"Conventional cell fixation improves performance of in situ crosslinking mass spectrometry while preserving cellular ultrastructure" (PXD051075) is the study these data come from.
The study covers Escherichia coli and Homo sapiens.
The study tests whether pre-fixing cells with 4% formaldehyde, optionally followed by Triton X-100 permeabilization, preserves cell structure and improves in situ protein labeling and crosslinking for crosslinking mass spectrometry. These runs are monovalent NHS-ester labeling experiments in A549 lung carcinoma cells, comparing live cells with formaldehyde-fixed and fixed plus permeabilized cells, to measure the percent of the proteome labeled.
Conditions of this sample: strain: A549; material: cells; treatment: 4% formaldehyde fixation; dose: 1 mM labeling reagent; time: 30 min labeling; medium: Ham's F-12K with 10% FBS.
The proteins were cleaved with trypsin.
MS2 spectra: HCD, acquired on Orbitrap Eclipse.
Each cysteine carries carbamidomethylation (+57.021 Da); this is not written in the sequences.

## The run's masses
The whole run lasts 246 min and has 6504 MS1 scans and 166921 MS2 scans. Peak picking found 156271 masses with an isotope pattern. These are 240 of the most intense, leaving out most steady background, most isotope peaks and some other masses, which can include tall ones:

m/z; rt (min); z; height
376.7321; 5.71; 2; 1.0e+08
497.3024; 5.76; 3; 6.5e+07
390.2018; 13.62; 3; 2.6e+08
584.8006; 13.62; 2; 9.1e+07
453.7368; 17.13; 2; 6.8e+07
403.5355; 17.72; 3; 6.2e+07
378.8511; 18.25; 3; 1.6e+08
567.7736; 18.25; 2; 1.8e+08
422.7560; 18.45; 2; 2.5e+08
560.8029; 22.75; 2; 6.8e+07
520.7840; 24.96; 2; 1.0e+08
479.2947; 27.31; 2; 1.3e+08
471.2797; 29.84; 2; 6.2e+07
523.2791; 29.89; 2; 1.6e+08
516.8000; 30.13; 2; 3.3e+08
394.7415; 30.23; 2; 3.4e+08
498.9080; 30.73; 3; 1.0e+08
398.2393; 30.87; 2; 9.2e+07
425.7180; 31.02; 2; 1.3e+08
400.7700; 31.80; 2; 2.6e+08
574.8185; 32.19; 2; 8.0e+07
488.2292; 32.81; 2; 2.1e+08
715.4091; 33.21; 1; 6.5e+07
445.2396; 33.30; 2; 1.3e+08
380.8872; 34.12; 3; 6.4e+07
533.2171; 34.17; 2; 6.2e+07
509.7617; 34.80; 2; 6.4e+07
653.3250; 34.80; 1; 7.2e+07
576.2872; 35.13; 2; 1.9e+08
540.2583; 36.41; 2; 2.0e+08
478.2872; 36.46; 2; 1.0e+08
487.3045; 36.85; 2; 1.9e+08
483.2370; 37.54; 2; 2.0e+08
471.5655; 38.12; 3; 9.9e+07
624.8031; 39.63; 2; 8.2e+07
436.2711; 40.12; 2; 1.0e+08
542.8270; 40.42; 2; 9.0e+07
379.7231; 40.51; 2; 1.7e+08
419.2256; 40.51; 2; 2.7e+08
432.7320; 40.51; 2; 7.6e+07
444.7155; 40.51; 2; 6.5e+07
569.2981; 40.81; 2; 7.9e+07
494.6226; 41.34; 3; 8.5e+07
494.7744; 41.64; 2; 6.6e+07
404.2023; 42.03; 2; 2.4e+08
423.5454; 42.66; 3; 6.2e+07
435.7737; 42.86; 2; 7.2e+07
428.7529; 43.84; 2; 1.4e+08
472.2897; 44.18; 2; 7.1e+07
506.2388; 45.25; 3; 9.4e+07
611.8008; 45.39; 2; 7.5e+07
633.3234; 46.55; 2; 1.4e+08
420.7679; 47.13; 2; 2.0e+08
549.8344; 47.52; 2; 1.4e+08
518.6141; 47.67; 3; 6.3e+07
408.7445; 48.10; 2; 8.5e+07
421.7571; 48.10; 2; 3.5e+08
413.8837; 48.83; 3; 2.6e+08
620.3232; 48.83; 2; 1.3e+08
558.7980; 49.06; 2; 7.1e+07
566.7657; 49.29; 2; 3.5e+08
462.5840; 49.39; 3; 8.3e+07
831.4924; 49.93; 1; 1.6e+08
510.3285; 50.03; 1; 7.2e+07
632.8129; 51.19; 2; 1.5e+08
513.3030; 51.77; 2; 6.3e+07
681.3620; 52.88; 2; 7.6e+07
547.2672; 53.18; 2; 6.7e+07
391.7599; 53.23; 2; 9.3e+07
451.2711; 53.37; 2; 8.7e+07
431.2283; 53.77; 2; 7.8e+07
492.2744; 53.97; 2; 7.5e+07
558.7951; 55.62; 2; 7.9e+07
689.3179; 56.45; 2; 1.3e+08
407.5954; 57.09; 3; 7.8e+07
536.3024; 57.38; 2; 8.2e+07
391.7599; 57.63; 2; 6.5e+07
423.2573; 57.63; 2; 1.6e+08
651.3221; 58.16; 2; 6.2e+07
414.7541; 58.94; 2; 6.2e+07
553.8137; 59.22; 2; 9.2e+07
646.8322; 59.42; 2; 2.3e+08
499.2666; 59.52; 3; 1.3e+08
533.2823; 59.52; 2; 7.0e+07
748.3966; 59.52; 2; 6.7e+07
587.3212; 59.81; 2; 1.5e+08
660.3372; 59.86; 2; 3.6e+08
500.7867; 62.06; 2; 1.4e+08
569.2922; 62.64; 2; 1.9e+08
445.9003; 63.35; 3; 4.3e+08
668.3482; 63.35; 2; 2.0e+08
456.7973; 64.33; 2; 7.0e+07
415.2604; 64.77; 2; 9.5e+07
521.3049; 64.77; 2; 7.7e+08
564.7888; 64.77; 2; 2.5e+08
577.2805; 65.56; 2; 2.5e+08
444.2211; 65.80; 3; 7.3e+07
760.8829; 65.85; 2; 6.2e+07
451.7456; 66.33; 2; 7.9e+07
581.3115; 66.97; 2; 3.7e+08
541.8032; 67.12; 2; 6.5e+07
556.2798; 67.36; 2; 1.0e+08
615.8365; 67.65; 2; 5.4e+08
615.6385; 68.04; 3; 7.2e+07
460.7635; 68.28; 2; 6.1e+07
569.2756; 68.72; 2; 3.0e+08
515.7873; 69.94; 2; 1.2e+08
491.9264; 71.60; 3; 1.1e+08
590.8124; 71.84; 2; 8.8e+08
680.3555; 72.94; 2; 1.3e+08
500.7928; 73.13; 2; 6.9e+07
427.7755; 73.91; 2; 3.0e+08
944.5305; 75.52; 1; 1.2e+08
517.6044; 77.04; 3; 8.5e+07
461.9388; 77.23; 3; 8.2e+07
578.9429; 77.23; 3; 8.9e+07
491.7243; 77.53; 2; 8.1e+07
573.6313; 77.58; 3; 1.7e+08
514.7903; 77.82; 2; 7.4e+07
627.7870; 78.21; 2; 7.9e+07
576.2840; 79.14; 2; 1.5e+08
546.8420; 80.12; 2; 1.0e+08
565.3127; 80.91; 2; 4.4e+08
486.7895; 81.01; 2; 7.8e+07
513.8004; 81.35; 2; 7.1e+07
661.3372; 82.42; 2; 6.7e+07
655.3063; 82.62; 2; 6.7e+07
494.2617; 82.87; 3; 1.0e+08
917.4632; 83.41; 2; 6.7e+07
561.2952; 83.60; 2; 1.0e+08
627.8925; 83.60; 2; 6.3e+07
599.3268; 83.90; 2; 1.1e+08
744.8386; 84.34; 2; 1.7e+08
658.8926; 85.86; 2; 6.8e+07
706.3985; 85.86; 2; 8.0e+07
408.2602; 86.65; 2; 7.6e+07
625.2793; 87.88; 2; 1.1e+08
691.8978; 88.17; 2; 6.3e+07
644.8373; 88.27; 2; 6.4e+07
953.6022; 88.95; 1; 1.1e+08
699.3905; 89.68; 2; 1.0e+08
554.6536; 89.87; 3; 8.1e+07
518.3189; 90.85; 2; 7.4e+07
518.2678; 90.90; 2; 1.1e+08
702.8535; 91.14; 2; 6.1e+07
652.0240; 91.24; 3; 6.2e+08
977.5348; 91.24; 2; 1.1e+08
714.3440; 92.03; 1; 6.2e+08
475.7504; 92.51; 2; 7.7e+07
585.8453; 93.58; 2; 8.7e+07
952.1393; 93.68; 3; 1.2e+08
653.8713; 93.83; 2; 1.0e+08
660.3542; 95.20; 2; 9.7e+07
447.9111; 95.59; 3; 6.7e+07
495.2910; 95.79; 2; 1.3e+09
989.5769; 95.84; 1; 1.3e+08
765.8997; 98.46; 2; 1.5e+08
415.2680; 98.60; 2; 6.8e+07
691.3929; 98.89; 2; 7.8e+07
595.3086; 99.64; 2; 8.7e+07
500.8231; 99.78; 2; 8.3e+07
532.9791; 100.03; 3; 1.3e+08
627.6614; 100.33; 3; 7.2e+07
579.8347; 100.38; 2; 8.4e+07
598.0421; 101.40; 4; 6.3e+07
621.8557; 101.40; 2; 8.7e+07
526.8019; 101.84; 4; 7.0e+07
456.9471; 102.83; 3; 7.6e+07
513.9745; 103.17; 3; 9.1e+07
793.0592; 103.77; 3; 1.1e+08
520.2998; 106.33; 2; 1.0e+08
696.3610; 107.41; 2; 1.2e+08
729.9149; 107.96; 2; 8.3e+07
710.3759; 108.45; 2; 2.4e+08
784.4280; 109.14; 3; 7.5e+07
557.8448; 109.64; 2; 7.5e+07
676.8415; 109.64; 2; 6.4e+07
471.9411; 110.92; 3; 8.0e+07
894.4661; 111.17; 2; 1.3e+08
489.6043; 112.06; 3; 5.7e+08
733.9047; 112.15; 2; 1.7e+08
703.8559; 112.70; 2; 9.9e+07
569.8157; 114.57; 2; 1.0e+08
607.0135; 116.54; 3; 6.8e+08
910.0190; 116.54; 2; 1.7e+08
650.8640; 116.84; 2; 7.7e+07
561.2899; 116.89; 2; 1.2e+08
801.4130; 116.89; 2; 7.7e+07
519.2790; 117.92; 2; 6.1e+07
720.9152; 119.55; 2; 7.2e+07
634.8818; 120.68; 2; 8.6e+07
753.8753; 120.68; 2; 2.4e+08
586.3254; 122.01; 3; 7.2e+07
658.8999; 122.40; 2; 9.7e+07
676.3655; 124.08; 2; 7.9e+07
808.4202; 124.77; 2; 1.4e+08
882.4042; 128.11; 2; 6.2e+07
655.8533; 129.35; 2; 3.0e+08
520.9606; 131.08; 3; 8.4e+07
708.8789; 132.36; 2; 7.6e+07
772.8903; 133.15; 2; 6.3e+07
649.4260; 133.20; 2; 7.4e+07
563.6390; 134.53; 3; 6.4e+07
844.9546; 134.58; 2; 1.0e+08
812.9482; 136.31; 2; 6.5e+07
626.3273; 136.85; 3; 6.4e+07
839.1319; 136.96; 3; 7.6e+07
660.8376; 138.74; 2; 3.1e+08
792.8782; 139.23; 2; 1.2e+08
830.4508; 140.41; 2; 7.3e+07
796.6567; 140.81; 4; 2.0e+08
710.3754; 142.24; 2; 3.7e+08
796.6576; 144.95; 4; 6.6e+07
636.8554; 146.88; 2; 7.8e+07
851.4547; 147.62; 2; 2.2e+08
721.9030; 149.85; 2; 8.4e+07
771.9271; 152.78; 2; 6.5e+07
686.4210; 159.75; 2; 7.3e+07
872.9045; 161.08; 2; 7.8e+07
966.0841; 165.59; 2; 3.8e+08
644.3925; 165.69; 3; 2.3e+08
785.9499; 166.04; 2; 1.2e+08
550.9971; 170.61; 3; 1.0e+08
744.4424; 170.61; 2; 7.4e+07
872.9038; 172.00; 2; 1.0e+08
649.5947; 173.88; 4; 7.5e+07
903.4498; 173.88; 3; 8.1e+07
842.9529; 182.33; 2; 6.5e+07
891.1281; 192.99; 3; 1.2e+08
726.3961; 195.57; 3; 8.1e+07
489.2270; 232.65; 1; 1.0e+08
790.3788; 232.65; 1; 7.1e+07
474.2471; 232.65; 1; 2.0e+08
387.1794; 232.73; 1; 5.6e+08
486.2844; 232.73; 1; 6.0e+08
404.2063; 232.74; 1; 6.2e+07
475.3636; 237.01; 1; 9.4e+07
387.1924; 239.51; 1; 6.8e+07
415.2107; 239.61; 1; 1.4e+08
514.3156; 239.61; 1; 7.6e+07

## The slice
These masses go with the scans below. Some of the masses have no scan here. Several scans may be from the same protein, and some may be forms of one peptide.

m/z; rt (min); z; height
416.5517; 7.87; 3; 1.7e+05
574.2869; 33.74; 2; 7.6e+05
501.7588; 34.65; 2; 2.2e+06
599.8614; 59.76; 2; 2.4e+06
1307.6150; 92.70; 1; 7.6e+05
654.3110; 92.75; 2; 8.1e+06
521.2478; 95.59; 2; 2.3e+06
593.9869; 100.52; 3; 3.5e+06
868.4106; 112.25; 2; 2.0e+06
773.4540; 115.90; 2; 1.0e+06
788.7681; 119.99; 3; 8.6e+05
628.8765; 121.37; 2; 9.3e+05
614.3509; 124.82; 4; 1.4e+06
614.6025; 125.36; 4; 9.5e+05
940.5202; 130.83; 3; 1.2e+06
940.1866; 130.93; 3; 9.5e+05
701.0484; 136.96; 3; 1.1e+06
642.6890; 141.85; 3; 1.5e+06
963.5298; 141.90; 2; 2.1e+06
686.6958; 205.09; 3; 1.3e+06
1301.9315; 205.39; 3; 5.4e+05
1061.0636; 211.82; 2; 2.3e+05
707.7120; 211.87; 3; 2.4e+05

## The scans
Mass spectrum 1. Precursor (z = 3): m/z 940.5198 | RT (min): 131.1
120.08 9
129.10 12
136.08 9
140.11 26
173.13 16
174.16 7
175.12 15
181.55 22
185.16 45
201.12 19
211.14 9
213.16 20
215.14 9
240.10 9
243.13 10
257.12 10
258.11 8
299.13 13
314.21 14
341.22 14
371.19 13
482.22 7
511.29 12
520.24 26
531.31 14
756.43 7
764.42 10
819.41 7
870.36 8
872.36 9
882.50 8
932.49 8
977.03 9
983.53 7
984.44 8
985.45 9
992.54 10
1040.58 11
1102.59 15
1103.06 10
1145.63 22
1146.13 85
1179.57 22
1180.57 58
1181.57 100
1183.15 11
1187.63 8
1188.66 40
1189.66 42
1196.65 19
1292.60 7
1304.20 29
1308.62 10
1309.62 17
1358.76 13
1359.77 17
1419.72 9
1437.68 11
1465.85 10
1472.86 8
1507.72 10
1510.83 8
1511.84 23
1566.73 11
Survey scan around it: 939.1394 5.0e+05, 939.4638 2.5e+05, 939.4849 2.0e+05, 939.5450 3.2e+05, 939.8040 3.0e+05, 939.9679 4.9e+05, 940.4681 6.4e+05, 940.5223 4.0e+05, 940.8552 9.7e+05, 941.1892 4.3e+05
Peak labels: none
Call: unknown

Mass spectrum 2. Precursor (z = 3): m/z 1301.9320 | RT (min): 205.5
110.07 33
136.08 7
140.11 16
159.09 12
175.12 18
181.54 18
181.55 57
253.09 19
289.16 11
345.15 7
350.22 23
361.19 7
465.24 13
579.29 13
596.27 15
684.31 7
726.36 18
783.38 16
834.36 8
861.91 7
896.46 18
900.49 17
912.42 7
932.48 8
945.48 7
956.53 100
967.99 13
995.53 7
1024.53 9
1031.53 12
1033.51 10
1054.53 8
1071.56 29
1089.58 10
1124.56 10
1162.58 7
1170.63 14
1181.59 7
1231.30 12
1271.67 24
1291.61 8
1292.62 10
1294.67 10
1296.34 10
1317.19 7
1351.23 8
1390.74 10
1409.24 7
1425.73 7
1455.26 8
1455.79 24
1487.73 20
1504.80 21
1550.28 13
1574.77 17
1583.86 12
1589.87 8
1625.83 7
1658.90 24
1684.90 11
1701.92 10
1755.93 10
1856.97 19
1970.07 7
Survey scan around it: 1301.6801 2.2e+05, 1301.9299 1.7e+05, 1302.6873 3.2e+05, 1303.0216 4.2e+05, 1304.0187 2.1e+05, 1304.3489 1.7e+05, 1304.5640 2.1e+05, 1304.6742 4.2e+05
Peak labels: 175.12 [y1]; 289.16 [y2]; 900.49 [y7]; 1031.53 [y8]; 1162.58 [y9]; 1291.61 [y10]; 1487.73 [y12]; 1574.77 [y13]; 136.08 [immonium Y]; 159.09 [immonium W]; 1292.62 [y10 M+1]
Call: VFAWGMGTNYQLGTGQDEDAWSPVEMMGK[Propionyl]QLENR selected as M+2
Confidence in the match: 0.40
Other candidates: something unlisted (0.60)
Protein: Regulator of chromosome condensation (RCC1, P18754), if the peptide is right

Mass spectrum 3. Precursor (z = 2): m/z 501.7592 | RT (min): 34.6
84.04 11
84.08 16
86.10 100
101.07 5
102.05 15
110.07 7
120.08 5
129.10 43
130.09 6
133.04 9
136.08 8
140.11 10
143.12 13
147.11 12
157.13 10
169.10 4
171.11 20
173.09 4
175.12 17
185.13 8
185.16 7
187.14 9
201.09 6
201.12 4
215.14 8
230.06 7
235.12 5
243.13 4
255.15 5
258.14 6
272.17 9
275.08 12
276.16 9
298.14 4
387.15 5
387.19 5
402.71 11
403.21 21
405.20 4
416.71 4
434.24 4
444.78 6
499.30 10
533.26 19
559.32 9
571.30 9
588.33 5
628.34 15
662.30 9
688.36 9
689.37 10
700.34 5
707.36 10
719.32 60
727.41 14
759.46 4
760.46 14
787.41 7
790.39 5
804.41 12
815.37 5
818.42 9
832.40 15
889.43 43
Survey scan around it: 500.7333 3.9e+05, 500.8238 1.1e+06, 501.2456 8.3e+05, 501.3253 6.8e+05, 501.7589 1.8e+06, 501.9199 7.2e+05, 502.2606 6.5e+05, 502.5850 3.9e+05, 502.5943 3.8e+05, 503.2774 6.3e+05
Peak labels: 147.11 [y1]; 276.16 [y2]; 405.20 [y3]; 533.26 [y5]; 662.30 [y6]; 719.32 [y7]; 832.40 [y8]; 416.71 [y8²⁺]; 889.43 [y9]; 171.11 [b2]; 129.10 [y1-H2O]; 130.09 [y1-NH3]; 258.14 [y2-H2O]; 387.19 [y3-H2O]; 143.12 [a2]; 173.09 [AE-CO internal]; 201.09 [AE internal]; 387.15 [EGAE internal]; 84.04 [immonium E-H2O]; 84.08 [immonium K-NH3]; 86.10 [immonium L/I]; 102.05 [immonium E]
Call: LGLGEGAEEK
Confidence in the match: 0.99
Other candidates: -
Protein: Regulator of chromosome condensation (RCC1, P18754)
Probably co-isolated: HPPAPAEPSSDLASK, charge 3, m/z 501.92; its peaks: 235.12 [b2]; 403.21 [b4]; 571.30 [b6]; 700.34 [b7]; 804.41 [y8]

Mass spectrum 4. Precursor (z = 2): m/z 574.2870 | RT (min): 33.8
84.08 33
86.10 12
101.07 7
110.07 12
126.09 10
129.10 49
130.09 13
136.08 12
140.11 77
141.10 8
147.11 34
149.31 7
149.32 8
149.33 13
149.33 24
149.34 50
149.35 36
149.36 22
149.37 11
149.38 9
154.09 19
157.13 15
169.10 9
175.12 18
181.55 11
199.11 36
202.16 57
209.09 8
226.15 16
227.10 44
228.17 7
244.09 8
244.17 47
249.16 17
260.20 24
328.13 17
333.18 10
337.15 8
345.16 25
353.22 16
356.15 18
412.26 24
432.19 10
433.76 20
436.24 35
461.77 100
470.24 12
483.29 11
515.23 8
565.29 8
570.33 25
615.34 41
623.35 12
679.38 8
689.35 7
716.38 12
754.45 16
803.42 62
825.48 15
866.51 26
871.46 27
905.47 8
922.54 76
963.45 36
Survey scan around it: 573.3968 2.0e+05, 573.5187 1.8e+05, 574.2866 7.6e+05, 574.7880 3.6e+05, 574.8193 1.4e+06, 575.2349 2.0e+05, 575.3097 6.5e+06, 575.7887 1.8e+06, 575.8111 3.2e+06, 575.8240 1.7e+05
Peak labels: 147.11 [y1]; 260.20 [y2]; 615.34 [y5]; 716.38 [y6]; 803.42 [y7]; 963.45 [y8]; 345.16 [b2]; 432.19 [b3]; 129.10 [y1-H2O]; 130.09 [y1-NH3]; 328.13 [b2-NH3]; 515.23 [b4-H2O]; 157.13 [a1]; 565.29 [precursor-H2O²⁺]; 356.15 [PEE internal]; 84.08 [immonium K-NH3]; 86.10 [immonium L/I]
Call: K[Propionyl]CSTPEEIK
Confidence in the match: 0.90
Other candidates: -
Protein: Destrin (DSTN, P60981)

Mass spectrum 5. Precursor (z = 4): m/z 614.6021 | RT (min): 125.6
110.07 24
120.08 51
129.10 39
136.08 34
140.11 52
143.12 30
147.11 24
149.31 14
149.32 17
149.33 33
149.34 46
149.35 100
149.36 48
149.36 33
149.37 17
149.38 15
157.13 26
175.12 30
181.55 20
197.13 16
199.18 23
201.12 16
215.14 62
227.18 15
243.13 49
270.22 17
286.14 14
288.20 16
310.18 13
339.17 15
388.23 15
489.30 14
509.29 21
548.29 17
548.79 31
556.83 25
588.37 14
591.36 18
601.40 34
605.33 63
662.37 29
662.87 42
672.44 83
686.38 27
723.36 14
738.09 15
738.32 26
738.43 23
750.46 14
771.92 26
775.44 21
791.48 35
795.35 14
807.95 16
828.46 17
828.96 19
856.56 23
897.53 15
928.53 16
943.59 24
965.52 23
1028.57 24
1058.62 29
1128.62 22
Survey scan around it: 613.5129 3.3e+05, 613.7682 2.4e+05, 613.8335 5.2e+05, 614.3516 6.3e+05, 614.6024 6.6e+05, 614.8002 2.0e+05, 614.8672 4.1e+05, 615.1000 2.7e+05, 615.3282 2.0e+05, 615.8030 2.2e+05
Peak labels: 175.12 [y1]; 591.36 [y5]; 791.48 [y7]; 928.53 [y8]; 556.83 [y9²⁺]; 662.87 [y11²⁺]; 662.37 [y17³⁺]; 738.09 [y19³⁺]; 243.13 [b2]; 388.23 [b7²⁺]; 509.29 [b9²⁺]; 215.14 [a2]; 110.07 [immonium H]; 120.08 [immonium F]; 738.43 [y19³⁺ M+1]
Call: LEVKPHALELPDK[Propionyl]HSLAFVVR selected as M+1
Confidence in the match: 0.90
Other candidates: -
Protein: Ribosomal protein uL30-like (RPL7L1, Q6DKI1)

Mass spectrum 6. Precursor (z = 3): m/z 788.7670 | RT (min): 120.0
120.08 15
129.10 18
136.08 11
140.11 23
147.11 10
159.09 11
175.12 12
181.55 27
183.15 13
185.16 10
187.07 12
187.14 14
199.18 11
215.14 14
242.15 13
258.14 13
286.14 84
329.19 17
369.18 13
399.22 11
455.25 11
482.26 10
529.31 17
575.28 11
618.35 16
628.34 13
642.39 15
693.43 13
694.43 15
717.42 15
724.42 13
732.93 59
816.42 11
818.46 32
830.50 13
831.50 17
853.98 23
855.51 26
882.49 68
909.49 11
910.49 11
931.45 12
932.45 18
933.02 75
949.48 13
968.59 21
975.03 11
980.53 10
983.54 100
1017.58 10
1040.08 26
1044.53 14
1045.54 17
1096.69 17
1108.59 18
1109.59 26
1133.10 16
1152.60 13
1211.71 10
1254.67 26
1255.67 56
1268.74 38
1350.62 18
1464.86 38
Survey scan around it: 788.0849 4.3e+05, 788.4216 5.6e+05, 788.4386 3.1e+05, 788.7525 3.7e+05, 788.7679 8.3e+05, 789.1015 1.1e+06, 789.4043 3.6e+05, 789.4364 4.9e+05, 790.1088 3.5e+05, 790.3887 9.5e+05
Peak labels: 175.12 [y1]; 329.19 [y3]; 529.31 [y5]; 642.39 [y6]; 855.51 [y8]; 968.59 [y9]; 1096.69 [y10]; 1211.71 [y11]; 1268.74 [y12]; 1464.86 [y14]; 732.93 [y14²⁺]; 818.46 [y16²⁺]; 853.98 [y17²⁺]; 882.49 [y18²⁺]; 933.02 [y19²⁺]; 983.54 [y20²⁺]; 1040.08 [y21²⁺]; 187.07 [b2]; 286.14 [b3]; 399.22 [b4]; 724.42 [y14-NH3²⁺]; 975.03 [y20-NH3²⁺]; 482.26 [b5-H2O]; 909.49 [b19-H2O²⁺]; 258.14 [a3]; 187.14 [LT-CO internal]; 215.14 [LT internal]; 369.18 [PVGD internal]
Call: ADVLTTGAGNPVGDKLNVITVGPR
Confidence in the match: 0.99
Other candidates: -
Protein: Catalase (CAT, P04040)
Probably co-isolated: VGRPSNIGQAQPIIDQLAEEAR, charge 3, m/z 788.09; its peaks: 575.28 [y5]; 816.42 [y7]; 931.45 [y8]; 980.53 [b10]; 1044.53 [y9]; 1108.59 [b11]; 1254.67 [y11]

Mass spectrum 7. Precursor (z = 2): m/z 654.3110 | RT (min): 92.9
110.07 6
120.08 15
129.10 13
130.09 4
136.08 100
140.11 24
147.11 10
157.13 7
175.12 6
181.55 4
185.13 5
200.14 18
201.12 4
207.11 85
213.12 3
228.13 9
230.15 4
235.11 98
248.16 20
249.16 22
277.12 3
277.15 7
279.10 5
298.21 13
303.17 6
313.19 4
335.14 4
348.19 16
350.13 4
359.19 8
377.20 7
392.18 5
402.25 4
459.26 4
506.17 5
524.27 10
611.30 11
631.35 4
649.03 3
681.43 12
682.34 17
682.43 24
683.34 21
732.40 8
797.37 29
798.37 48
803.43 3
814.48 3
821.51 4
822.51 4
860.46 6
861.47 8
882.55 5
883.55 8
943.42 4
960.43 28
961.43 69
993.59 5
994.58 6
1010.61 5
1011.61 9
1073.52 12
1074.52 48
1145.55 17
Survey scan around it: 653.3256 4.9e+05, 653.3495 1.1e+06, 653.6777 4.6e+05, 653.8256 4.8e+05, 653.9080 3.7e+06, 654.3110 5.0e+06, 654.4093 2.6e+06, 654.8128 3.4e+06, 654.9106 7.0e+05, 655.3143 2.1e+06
Peak labels: 147.11 [y1]; 248.16 [y2]; 377.20 [y3]; 524.27 [y4]; 611.30 [y5]; 682.34 [y6]; 797.37 [y7]; 960.43 [y8]; 1073.52 [y9]; 235.11 [b2]; 348.19 [b3]; 129.10 [y1-H2O]; 130.09 [y1-NH3]; 230.15 [y2-H2O]; 359.19 [y3-H2O]; 207.11 [a2]; 157.13 [AL-CO internal]; 185.13 [AL internal]; 249.16 [LY-CO internal]; 277.12 [FE internal]; 277.15 [LY internal]; 279.10 [YD internal]; 350.13 [YDA internal]; 392.18 [LYD internal]; 120.08 [immonium F]; 136.08 [immonium Y]
Call: YALYDASFETK
Confidence in the match: 0.99
Other candidates: -
Protein: Destrin (DSTN, P60981)

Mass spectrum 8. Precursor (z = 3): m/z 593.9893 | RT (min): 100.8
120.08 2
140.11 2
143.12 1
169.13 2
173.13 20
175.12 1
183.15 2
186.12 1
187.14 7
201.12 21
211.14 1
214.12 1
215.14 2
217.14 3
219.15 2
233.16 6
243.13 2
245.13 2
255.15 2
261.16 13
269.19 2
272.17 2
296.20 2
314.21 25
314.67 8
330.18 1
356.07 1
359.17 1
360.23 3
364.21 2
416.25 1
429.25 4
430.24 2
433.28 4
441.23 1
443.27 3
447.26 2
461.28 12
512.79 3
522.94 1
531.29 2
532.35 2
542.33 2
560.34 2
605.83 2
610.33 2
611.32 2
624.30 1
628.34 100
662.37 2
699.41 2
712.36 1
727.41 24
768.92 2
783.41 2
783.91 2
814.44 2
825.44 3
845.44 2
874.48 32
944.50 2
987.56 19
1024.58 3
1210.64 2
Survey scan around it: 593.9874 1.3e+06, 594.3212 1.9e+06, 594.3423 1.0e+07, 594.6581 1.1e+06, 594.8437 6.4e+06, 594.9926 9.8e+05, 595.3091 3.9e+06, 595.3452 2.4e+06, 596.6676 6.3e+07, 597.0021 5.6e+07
Peak labels: 712.36 [y6]; 825.44 [y7]; 783.41 [y14²⁺]; 215.14 [b2]; 186.12 [y2-H2O]; 187.14 [a2]; 783.91 [y14²⁺ M+1]
Call: TIPLTDNTVIEEHLGK
Confidence in the match: 0.60
Other candidates: something unlisted (0.40)
Protein: Ribosomal protein uL30-like (RPL7L1, Q6DKI1), if the peptide is right
Probably co-isolated: SILFVPTSAPR, charge 2, m/z 594.34; its peaks: 175.12 [y1]; 201.12 [b2]; 272.17 [y2]; 314.21 [b3]; 430.24 [y4]; 461.28 [b4]; 531.29 [y5]; 560.34 [b5]; 628.34 [y6]; 727.41 [y7]; 874.48 [y8]; 987.56 [y9]

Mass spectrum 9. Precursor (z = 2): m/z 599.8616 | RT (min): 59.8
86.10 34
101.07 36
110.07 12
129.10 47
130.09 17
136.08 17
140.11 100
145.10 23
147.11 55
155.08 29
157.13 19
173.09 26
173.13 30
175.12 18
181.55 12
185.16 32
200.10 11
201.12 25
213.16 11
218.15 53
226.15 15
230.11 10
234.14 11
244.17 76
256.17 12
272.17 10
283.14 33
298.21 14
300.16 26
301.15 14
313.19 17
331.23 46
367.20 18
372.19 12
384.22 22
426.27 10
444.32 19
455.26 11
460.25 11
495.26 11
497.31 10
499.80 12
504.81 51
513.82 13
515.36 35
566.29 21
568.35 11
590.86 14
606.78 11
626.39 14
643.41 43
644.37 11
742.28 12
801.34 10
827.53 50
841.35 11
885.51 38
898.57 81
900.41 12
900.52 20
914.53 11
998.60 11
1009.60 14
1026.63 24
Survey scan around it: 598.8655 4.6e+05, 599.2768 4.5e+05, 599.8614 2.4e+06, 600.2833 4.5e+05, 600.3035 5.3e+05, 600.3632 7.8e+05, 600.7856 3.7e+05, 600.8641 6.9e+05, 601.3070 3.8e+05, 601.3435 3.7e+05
Peak labels: 147.11 [y1]; 218.15 [y2]; 331.23 [y3]; 444.32 [y4]; 515.36 [y5]; 643.41 [y6]; 827.53 [y7]; 898.57 [y8]; 1026.63 [y9]; 513.82 [y9²⁺]; 173.09 [b2]; 301.15 [b3]; 372.19 [b4]; 129.10 [y1-H2O]; 130.09 [y1-NH3]; 201.12 [y2-NH3]; 626.39 [y6-NH3]; 1009.60 [y9-NH3]; 155.08 [b2-H2O]; 283.14 [b3-H2O]; 145.10 [a2]; 590.86 [precursor-H2O²⁺]; 200.10 [QA internal]; 230.11 [TQ internal]; 256.17 [AK[Propionyl] internal]; 298.21 [ALL internal]; 313.19 [K[Propionyl]Q internal]; 384.22 [QAK[Propionyl] internal]; 426.27 [QALL internal]; 455.26 [AK[Propionyl]QA internal]; 497.31 [K[Propionyl]QAL internal]; 86.10 [immonium L/I]; 101.07 [immonium Q]
Call: ATQAK[Propionyl]QALLAK
Confidence in the match: 0.90
Other candidates: -
Protein: Ribosomal protein uL30-like (RPL7L1, Q6DKI1)

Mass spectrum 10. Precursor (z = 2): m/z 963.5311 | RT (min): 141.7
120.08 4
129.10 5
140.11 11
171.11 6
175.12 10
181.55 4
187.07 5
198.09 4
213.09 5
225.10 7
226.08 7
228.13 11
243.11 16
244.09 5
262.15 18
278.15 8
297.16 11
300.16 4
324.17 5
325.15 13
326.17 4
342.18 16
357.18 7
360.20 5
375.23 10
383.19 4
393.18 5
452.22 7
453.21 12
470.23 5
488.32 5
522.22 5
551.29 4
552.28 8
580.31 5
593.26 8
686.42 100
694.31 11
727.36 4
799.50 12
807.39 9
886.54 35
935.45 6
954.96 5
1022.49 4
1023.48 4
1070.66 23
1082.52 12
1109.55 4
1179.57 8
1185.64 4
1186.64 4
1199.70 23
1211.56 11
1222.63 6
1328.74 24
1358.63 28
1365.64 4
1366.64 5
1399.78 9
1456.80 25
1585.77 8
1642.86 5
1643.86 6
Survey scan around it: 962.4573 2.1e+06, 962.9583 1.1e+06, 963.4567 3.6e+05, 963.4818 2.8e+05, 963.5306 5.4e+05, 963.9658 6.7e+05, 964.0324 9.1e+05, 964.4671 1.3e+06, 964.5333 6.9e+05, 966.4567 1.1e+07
Compared with scan 3, the neutral mass is about 923.54 Da heavier. Shared peaks include that scan's b2. Moved by the same mass: that scan's y1 to 1070.66 (y9 here), y2 to 1199.70 (y10 here), y3 to 1328.74 (y11 here), y5 to 1456.80 (y13 here), y7 to 1642.86 (y15 here).
Peak labels: 175.12 [y1]; 262.15 [y2]; 375.23 [y3]; 488.32 [y4]; 686.42 [y6]; 799.50 [y7]; 886.54 [y8]; 1070.66 [y9]; 1199.70 [y10]; 1328.74 [y11]; 1399.78 [y12]; 1456.80 [y13]; 1642.86 [y15]; 171.11 [b2]; 727.36 [b8]; 580.31 [b7-H2O]; 1109.55 [b11-H2O]; 1222.63 [b12-H2O]; 187.07 [GE internal]; 226.08 [GEG-H2O internal]; 228.13 [GLG internal]; 244.09 [GEG internal]; 300.16 [LGE internal]; 357.18 [GLGE internal]; 1643.86 [y15 M+1]
Call: LGLGEGAEEK[Propionyl]SIPTLISR
Confidence in the match: 0.90
Other candidates: -
Protein: Regulator of chromosome condensation (RCC1, P18754)

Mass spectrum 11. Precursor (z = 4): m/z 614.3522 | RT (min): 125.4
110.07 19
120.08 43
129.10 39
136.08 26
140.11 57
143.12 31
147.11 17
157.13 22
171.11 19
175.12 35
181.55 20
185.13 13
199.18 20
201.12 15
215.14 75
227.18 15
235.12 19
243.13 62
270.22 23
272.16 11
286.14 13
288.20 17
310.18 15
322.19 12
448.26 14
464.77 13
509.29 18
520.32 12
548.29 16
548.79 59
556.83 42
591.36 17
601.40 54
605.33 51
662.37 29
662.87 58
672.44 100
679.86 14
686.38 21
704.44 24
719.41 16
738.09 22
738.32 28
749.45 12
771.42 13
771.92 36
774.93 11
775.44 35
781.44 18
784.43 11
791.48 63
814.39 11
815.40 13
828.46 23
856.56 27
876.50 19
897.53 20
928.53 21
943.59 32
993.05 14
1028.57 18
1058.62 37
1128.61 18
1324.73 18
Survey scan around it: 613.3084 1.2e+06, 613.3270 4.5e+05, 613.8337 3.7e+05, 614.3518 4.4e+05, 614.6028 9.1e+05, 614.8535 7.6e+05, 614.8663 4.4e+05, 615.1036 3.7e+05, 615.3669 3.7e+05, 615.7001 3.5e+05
Peak labels: 175.12 [y1]; 520.32 [y4]; 591.36 [y5]; 704.44 [y6]; 791.48 [y7]; 928.53 [y8]; 464.77 [y8²⁺]; 556.83 [y9²⁺]; 1324.73 [y11]; 662.87 [y11²⁺]; 719.41 [y12²⁺]; 993.05 [y17²⁺]; 662.37 [y17³⁺]; 738.09 [y19³⁺]; 243.13 [b2]; 775.44 [b7]; 509.29 [b9²⁺]; 774.93 [y13-H2O²⁺]; 215.14 [a2]; 157.13 [AL-CO internal]; 185.13 [AL internal]; 201.12 [SL internal]; 235.12 [PH internal]; 272.16 [SLA internal]; 322.19 [K[Propionyl]H internal]; 110.07 [immonium H]; 120.08 [immonium F]
Call: LEVKPHALELPDK[Propionyl]HSLAFVVR
Confidence in the match: 0.90
Other candidates: -
Protein: Ribosomal protein uL30-like (RPL7L1, Q6DKI1)

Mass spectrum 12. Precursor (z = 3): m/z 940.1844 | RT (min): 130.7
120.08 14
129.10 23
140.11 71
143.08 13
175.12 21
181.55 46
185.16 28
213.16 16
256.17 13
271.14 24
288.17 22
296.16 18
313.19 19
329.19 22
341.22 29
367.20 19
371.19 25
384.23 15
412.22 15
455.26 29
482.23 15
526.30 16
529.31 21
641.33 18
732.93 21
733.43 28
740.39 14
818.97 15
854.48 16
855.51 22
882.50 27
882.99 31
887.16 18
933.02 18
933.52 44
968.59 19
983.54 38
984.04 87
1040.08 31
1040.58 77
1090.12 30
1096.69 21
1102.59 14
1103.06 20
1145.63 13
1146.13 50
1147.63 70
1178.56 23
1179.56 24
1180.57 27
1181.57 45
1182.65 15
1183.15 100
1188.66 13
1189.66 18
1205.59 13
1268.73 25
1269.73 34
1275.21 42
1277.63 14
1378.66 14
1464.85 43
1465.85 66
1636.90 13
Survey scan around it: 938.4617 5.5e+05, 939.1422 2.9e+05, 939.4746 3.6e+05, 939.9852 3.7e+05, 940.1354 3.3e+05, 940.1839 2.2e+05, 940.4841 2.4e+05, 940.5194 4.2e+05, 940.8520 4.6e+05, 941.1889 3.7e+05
Relative to scan 6, the neutral mass is about 454.25 Da heavier. The peaks in common include that scan's y9, y10, y12, y14, y14²⁺, y19²⁺, y20²⁺ and y21²⁺. Shifted by that mass: that scan's b2 to 641.33 (b6 here), b3 to 740.39 (b7 here).
Peak labels: 175.12 [y1]; 329.19 [y3]; 529.31 [y5]; 855.51 [y8]; 968.59 [y9]; 1096.69 [y10]; 1268.73 [y12]; 1464.85 [y14]; 732.93 [y14²⁺]; 933.02 [y19²⁺]; 983.54 [y20²⁺]; 1040.08 [y21²⁺]; 1182.65 [y24²⁺]; 143.08 [b2]; 271.14 [b3]; 455.26 [b4]; 526.30 [b5]; 641.33 [b6]; 740.39 [b7]; 1145.63 [b23²⁺]; 313.19 [y6-NH3²⁺]; 371.19 [K[Propionyl]AD internal]; 384.23 [AQK[Propionyl] internal]; 733.43 [y14²⁺ M+1]; 984.04 [y20²⁺ M+1]; 1040.58 [y21²⁺ M+1]; 1269.73 [y12 M+1]; 1465.85 [y14 M+1]
Call: AAQK[Propionyl]ADVLTTGAGNPVGDKLNVITVGPR
Confidence in the match: 0.90
Other candidates: -
Protein: Catalase (CAT, P04040)

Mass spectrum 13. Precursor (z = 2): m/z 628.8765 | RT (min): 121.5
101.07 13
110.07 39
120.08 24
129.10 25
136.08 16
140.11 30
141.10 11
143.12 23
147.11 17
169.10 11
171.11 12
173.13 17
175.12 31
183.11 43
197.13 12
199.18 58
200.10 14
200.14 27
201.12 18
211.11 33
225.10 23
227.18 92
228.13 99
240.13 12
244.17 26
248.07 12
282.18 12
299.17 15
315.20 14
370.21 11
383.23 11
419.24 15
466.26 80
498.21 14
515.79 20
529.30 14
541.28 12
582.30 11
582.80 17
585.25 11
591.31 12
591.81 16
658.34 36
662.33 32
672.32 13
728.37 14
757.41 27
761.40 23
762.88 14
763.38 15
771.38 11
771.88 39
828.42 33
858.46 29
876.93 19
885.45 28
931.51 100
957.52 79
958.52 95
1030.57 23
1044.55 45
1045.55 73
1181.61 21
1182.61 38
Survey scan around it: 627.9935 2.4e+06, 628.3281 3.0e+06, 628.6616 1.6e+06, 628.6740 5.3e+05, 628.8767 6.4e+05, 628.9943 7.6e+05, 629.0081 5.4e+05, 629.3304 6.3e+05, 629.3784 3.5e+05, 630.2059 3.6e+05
Peak labels: 147.11 [y1]; 931.51 [y7]; 466.26 [y7²⁺]; 1030.57 [y8]; 515.79 [y8²⁺]; 227.18 [b2]; 129.10 [y1-H2O]; 199.18 [a2]; 541.28 [VPK[Propionyl]C internal]; 672.32 [PK[Propionyl]CVM internal]
Call: LLVPK[Propionyl]CVMLK
Confidence in the match: 0.30
Other candidates: something unlisted (0.70)
Protein: Regulator of chromosome condensation (RCC1, P18754), if the peptide is right

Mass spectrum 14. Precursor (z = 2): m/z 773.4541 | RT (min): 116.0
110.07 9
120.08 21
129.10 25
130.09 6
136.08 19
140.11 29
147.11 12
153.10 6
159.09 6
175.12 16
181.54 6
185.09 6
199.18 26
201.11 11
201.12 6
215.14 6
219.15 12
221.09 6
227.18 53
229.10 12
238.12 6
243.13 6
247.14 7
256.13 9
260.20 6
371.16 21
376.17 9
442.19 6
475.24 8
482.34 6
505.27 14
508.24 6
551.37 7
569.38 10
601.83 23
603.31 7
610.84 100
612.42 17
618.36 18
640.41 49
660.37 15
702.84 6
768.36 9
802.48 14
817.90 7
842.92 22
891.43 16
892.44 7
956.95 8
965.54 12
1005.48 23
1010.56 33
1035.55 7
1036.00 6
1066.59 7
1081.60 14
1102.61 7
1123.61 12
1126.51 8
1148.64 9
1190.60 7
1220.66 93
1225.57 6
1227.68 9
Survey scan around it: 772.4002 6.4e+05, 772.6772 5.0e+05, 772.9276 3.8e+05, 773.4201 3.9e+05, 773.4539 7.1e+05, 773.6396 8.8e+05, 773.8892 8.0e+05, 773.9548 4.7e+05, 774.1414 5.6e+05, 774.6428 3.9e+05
Peak labels: 175.12 [y1]; 505.27 [y5]; 618.36 [y6]; 802.48 [y7]; 965.54 [y8]; 1066.59 [y9]; 1123.61 [y10]; 1220.66 [y11]; 610.84 [y11²⁺]; 660.37 [y12²⁺]; 227.18 [b2]; 601.83 [y11-H2O²⁺]; 199.18 [a2]; 215.14 [IT internal]; 238.12 [PGT-H2O internal]; 256.13 [PGT internal]; 603.31 [PGTYK[Propionyl] internal]; 136.08 [immonium Y]
Call: LLVPGTYK[Propionyl]ITASAR
Confidence in the match: 0.90
Other candidates: -
Protein: Carboxypeptidase D (CPD, O75976)

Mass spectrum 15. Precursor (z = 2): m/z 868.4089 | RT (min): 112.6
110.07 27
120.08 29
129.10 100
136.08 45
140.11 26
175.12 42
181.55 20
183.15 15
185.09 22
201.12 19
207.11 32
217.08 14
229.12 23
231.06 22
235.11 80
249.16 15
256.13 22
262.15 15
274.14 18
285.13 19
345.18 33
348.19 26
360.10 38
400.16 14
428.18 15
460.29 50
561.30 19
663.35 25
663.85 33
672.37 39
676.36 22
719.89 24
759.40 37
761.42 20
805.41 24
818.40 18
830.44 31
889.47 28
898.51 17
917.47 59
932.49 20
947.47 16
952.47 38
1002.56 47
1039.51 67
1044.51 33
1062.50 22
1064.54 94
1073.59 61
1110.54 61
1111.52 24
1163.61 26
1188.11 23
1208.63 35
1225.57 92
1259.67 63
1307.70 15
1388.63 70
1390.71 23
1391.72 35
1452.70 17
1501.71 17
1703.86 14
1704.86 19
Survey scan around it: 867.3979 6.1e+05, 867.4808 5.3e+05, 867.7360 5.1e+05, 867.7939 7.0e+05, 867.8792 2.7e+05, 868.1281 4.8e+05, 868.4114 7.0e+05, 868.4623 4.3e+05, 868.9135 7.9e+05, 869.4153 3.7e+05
Relative to scan 7, this peptide measures about 428.20 Da heavier. Shared peaks include scan 7's b2 and b3. Moved by the same mass: scan 7's y2 to 676.36 (y5 here), y3 to 805.41 (y6 here), y4 to 952.47 (y7 here), y5 to 1039.51 (y8 here), y6 to 1110.54 (y9 here).
Peak labels: 175.12 [y1]; 262.15 [y2]; 676.36 [y5]; 805.41 [y6]; 952.47 [y7]; 1039.51 [y8]; 1110.54 [y9]; 1225.57 [y10]; 1388.63 [y11]; 1501.71 [y12]; 235.11 [b2]; 348.19 [b3]; 207.11 [a2]; 120.08 [immonium F]; 136.08 [immonium Y]
Call: YALYDASFETK[Propionyl]ESR
Confidence in the match: 0.90
Other candidates: -
Protein: Destrin (DSTN, P60981)

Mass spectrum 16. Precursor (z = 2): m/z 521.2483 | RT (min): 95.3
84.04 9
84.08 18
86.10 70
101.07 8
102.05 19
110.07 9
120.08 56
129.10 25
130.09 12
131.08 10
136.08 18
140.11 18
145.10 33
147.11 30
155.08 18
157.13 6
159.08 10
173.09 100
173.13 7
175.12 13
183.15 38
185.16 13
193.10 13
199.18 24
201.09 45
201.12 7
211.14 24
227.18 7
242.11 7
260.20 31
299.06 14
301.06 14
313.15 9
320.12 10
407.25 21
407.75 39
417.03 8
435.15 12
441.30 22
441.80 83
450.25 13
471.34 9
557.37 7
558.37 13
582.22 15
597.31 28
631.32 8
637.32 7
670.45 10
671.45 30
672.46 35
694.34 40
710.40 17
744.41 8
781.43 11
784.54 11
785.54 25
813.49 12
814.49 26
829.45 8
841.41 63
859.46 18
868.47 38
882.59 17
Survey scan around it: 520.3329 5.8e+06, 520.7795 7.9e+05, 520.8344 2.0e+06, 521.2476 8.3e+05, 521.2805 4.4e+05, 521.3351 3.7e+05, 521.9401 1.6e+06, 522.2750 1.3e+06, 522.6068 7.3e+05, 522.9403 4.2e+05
Peak labels: 147.11 [y1]; 260.20 [y2]; 637.32 [y5]; 694.34 [y6]; 841.41 [y7]; 201.09 [b2]; 129.10 [y1-H2O]; 130.09 [y1-NH3]; 173.09 [a2]; 320.12 [FGD internal]; 435.15 [GDFD internal]; 84.04 [immonium E-H2O]; 84.08 [immonium K-NH3]; 86.10 [immonium L/I]; 102.05 [immonium E]; 120.08 [immonium F]
Call: AEFGDFDIK
Confidence in the match: 0.99
Other candidates: -
Protein: PHD finger protein 6 (PHF6, Q8IWS0)
Probably co-isolated: TASALFAGFR, charge 2, m/z 520.78; its peaks: 175.12 [y1]; 450.25 [y4]; 597.31 [y5]; 710.40 [y6]; 781.43 [y7]; 868.47 [y8]

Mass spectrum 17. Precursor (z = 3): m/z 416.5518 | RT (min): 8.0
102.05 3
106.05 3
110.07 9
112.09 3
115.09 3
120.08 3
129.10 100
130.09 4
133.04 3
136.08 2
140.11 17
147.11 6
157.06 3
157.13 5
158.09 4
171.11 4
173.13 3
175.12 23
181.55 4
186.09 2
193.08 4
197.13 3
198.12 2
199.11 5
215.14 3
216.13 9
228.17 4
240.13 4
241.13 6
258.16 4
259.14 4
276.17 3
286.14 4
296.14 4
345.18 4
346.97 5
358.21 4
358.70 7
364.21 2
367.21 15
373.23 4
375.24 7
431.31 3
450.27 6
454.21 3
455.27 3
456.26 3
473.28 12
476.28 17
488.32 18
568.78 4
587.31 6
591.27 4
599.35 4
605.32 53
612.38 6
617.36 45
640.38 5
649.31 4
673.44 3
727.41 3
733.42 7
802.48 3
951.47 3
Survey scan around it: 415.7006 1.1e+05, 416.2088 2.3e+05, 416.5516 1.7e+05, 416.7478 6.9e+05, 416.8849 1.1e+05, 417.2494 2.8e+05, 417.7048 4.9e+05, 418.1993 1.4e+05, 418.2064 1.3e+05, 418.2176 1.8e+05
Peak labels: 175.12 [y1]; 431.31 [y3]; 673.44 [y5]; 802.48 [y6]; 450.27 [y7²⁺]; 158.09 [y1-NH3]; 133.04 [a1]; 102.05 [immonium E]; 112.09 [immonium R-NH3]
Call: CSTPEEIKKR
Confidence in the match: 0.90
Other candidates: -
Protein: Destrin (DSTN, P60981)

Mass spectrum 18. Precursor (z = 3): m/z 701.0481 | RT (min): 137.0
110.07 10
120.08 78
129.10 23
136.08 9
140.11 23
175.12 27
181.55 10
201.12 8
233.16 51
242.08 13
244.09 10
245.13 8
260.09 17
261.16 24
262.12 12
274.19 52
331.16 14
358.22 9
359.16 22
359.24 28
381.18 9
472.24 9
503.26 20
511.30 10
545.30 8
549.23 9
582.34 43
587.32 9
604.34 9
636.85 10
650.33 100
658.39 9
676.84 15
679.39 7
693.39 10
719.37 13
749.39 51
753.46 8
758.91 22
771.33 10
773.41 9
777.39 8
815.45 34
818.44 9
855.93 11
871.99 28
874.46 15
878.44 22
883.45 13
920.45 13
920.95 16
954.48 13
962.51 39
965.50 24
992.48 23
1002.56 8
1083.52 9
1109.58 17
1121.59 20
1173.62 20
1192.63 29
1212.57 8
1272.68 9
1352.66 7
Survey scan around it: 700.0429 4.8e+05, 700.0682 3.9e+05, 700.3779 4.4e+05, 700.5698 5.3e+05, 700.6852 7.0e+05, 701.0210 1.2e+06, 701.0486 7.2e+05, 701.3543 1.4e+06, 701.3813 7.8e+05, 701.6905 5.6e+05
Peak labels: 175.12 [y1]; 359.24 [y2]; 545.30 [y4]; 658.39 [y5]; 773.41 [y6]; 874.46 [y7]; 1002.56 [y8]; 1173.62 [y10]; 587.32 [y10²⁺]; 1272.68 [y11]; 636.85 [y11²⁺]; 693.39 [y12²⁺]; 758.91 [y13²⁺]; 815.45 [y14²⁺]; 871.99 [y15²⁺]; 260.09 [b3]; 359.16 [b4]; 472.24 [b5]; 242.08 [b3-H2O]; 331.16 [a4]; 358.22 [IIM internal]
Call: GSDVIIMLVGNKTDLADK[Propionyl]R
Confidence in the match: 0.90
Other candidates: -
Protein: Ras-related protein Rab-6A (RAB6A, P20340) (or a close relative)

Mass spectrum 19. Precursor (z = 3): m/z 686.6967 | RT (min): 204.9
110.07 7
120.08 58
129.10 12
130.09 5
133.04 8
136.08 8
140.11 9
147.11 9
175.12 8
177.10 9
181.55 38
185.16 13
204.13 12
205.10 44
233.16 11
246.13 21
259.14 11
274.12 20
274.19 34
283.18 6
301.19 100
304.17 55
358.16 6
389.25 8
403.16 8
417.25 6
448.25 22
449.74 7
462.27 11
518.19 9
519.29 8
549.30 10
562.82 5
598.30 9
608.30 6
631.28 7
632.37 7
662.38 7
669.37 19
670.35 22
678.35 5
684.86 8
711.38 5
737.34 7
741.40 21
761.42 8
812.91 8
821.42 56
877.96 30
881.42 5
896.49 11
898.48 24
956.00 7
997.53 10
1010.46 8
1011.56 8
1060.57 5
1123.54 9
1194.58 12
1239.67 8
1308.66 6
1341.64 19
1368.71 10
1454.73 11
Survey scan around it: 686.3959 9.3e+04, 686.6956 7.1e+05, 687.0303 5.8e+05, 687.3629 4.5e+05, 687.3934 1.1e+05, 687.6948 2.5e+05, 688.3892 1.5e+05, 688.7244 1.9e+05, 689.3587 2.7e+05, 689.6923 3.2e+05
Peak labels: 147.11 [y1]; 204.13 [y2]; 301.19 [y3]; 448.25 [y4]; 519.29 [y5]; 632.37 [y6]; 761.42 [y7]; 898.48 [y8]; 449.74 [y8²⁺]; 1011.56 [y9]; 562.82 [y10²⁺]; 1239.67 [y11]; 1368.71 [y12]; 684.86 [y12²⁺]; 741.40 [y13²⁺]; 821.42 [y14²⁺]; 877.96 [y15²⁺]; 956.00 [y17²⁺]; 205.10 [b2]; 304.17 [b3]; 417.25 [b4]; 129.10 [y1-H2O]; 130.09 [y1-NH3]; 283.18 [y3-H2O]; 812.91 [y14-NH3²⁺]; 177.10 [a2]; 389.25 [a4]; 246.13 [IC-CO internal]; 274.12 [IC internal]; 358.16 [LED internal]; 403.16 [CLE internal]; 518.19 [CLED internal]; 110.07 [immonium H]; 120.08 [immonium F]; 133.04 [immonium C(cam)]
Call: FGVICLEDLIHEIAFPGK
Confidence in the match: 0.99
Other candidates: -
Protein: Ribosomal protein uL30-like (RPL7L1, Q6DKI1)
Probably co-isolated: LFADAGLVCITSFISPFAK, charge 3, m/z 686.36; its peaks: 462.27 [y4]; 549.30 [y5]; 662.38 [y6]; 896.49 [y8]; 997.53 [y9]

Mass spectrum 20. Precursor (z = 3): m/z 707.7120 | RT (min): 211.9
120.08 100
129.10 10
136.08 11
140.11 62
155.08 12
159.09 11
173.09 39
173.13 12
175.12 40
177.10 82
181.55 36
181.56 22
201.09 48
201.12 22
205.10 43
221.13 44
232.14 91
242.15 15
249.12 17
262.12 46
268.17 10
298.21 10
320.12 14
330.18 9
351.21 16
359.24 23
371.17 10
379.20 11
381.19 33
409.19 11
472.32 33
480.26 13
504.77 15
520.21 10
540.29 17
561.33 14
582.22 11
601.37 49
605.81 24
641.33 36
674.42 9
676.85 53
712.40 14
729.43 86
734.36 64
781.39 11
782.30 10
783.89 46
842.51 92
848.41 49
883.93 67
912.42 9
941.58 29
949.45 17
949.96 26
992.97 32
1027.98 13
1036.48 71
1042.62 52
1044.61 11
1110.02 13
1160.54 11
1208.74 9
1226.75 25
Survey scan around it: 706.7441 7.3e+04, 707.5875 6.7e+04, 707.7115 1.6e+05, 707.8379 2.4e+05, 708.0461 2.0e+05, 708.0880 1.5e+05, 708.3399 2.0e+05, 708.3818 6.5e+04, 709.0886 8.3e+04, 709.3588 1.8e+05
Peak labels: 175.12 [y1]; 359.24 [y2]; 472.32 [y3]; 601.37 [y4]; 729.43 [y5]; 842.51 [y6]; 941.58 [y7]; 1042.62 [y8]; 1226.75 [y9]; 201.09 [b2]; 520.21 [b5]; 782.30 [b7]; 712.40 [y5-NH3]; 1208.74 [y9-H2O]; 173.09 [a2]; 320.12 [FGD internal]; 120.08 [immonium F]
Call: AEFGDFDIK[Propionyl]TVLQEIK[Propionyl]R
Confidence in the match: 0.90
Other candidates: -
Protein: PHD finger protein 6 (PHF6, Q8IWS0)

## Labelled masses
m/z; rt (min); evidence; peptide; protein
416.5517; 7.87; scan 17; CSTPEEIKKR; DSTN
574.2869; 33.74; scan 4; K[Propionyl]CSTPEEIK; DSTN
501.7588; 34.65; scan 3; LGLGEGAEEK; RCC1
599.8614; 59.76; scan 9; ATQAK[Propionyl]QALLAK; RPL7L1
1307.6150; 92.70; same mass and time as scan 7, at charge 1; YALYDASFETK; DSTN
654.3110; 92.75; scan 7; YALYDASFETK; DSTN
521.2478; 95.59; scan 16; AEFGDFDIK; PHF6
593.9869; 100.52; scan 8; TIPLTDNTVIEEHLGK (uncertain); RPL7L1, if the peptide is right
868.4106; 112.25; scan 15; YALYDASFETK[Propionyl]ESR; DSTN
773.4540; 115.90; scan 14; LLVPGTYK[Propionyl]ITASAR; CPD
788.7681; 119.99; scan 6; ADVLTTGAGNPVGDKLNVITVGPR; CAT
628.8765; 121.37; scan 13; LLVPK[Propionyl]CVMLK (only a guess); RCC1, if the peptide is right
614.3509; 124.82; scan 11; LEVKPHALELPDK[Propionyl]HSLAFVVR; RPL7L1
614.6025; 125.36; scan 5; LEVKPHALELPDK[Propionyl]HSLAFVVR selected as M+1; RPL7L1
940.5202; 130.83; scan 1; no label; -
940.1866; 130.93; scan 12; AAQK[Propionyl]ADVLTTGAGNPVGDKLNVITVGPR; CAT
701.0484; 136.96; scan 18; GSDVIIMLVGNKTDLADK[Propionyl]R; RAB6A (or a close relative)
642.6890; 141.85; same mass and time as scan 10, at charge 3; LGLGEGAEEK[Propionyl]SIPTLISR; RCC1
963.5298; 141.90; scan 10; LGLGEGAEEK[Propionyl]SIPTLISR; RCC1
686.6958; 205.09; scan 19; FGVICLEDLIHEIAFPGK; RPL7L1
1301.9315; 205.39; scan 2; VFAWGMGTNYQLGTGQDEDAWSPVEMMGK[Propionyl]QLENR selected as M+2 (only a guess); RCC1, if the peptide is right
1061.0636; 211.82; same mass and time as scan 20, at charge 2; AEFGDFDIK[Propionyl]TVLQEIK[Propionyl]R; PHF6
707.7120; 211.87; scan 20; AEFGDFDIK[Propionyl]TVLQEIK[Propionyl]R; PHF6

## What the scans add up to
- Scans 3 and 10: 2 peptides of Regulator of chromosome condensation (RCC1, P18754). These scans cover residues 326-343 of its 421 residues. Scans 2 and 13 may belong here too.
- Scans 4, 7, 15 and 17: 4 peptides of Destrin (DSTN, P60981). These scans cover residues 22-32 and 82-95 of its 165 residues.
- Scans 5, 9, 11 and 19: 3 peptides of Ribosomal protein uL30-like (RPL7L1, Q6DKI1). These scans cover residues 37-47, 81-101 and 189-206 of its 255 residues. Scan 8 may belong here too.
- Scans 6 and 12: 2 peptides of Catalase (CAT, P04040). These scans cover residues 20-47 of its 527 residues.
- Scans 16 and 20: 2 peptides of PHD finger protein 6 (PHF6, Q8IWS0). These scans cover residues 258-274 of its 365 residues.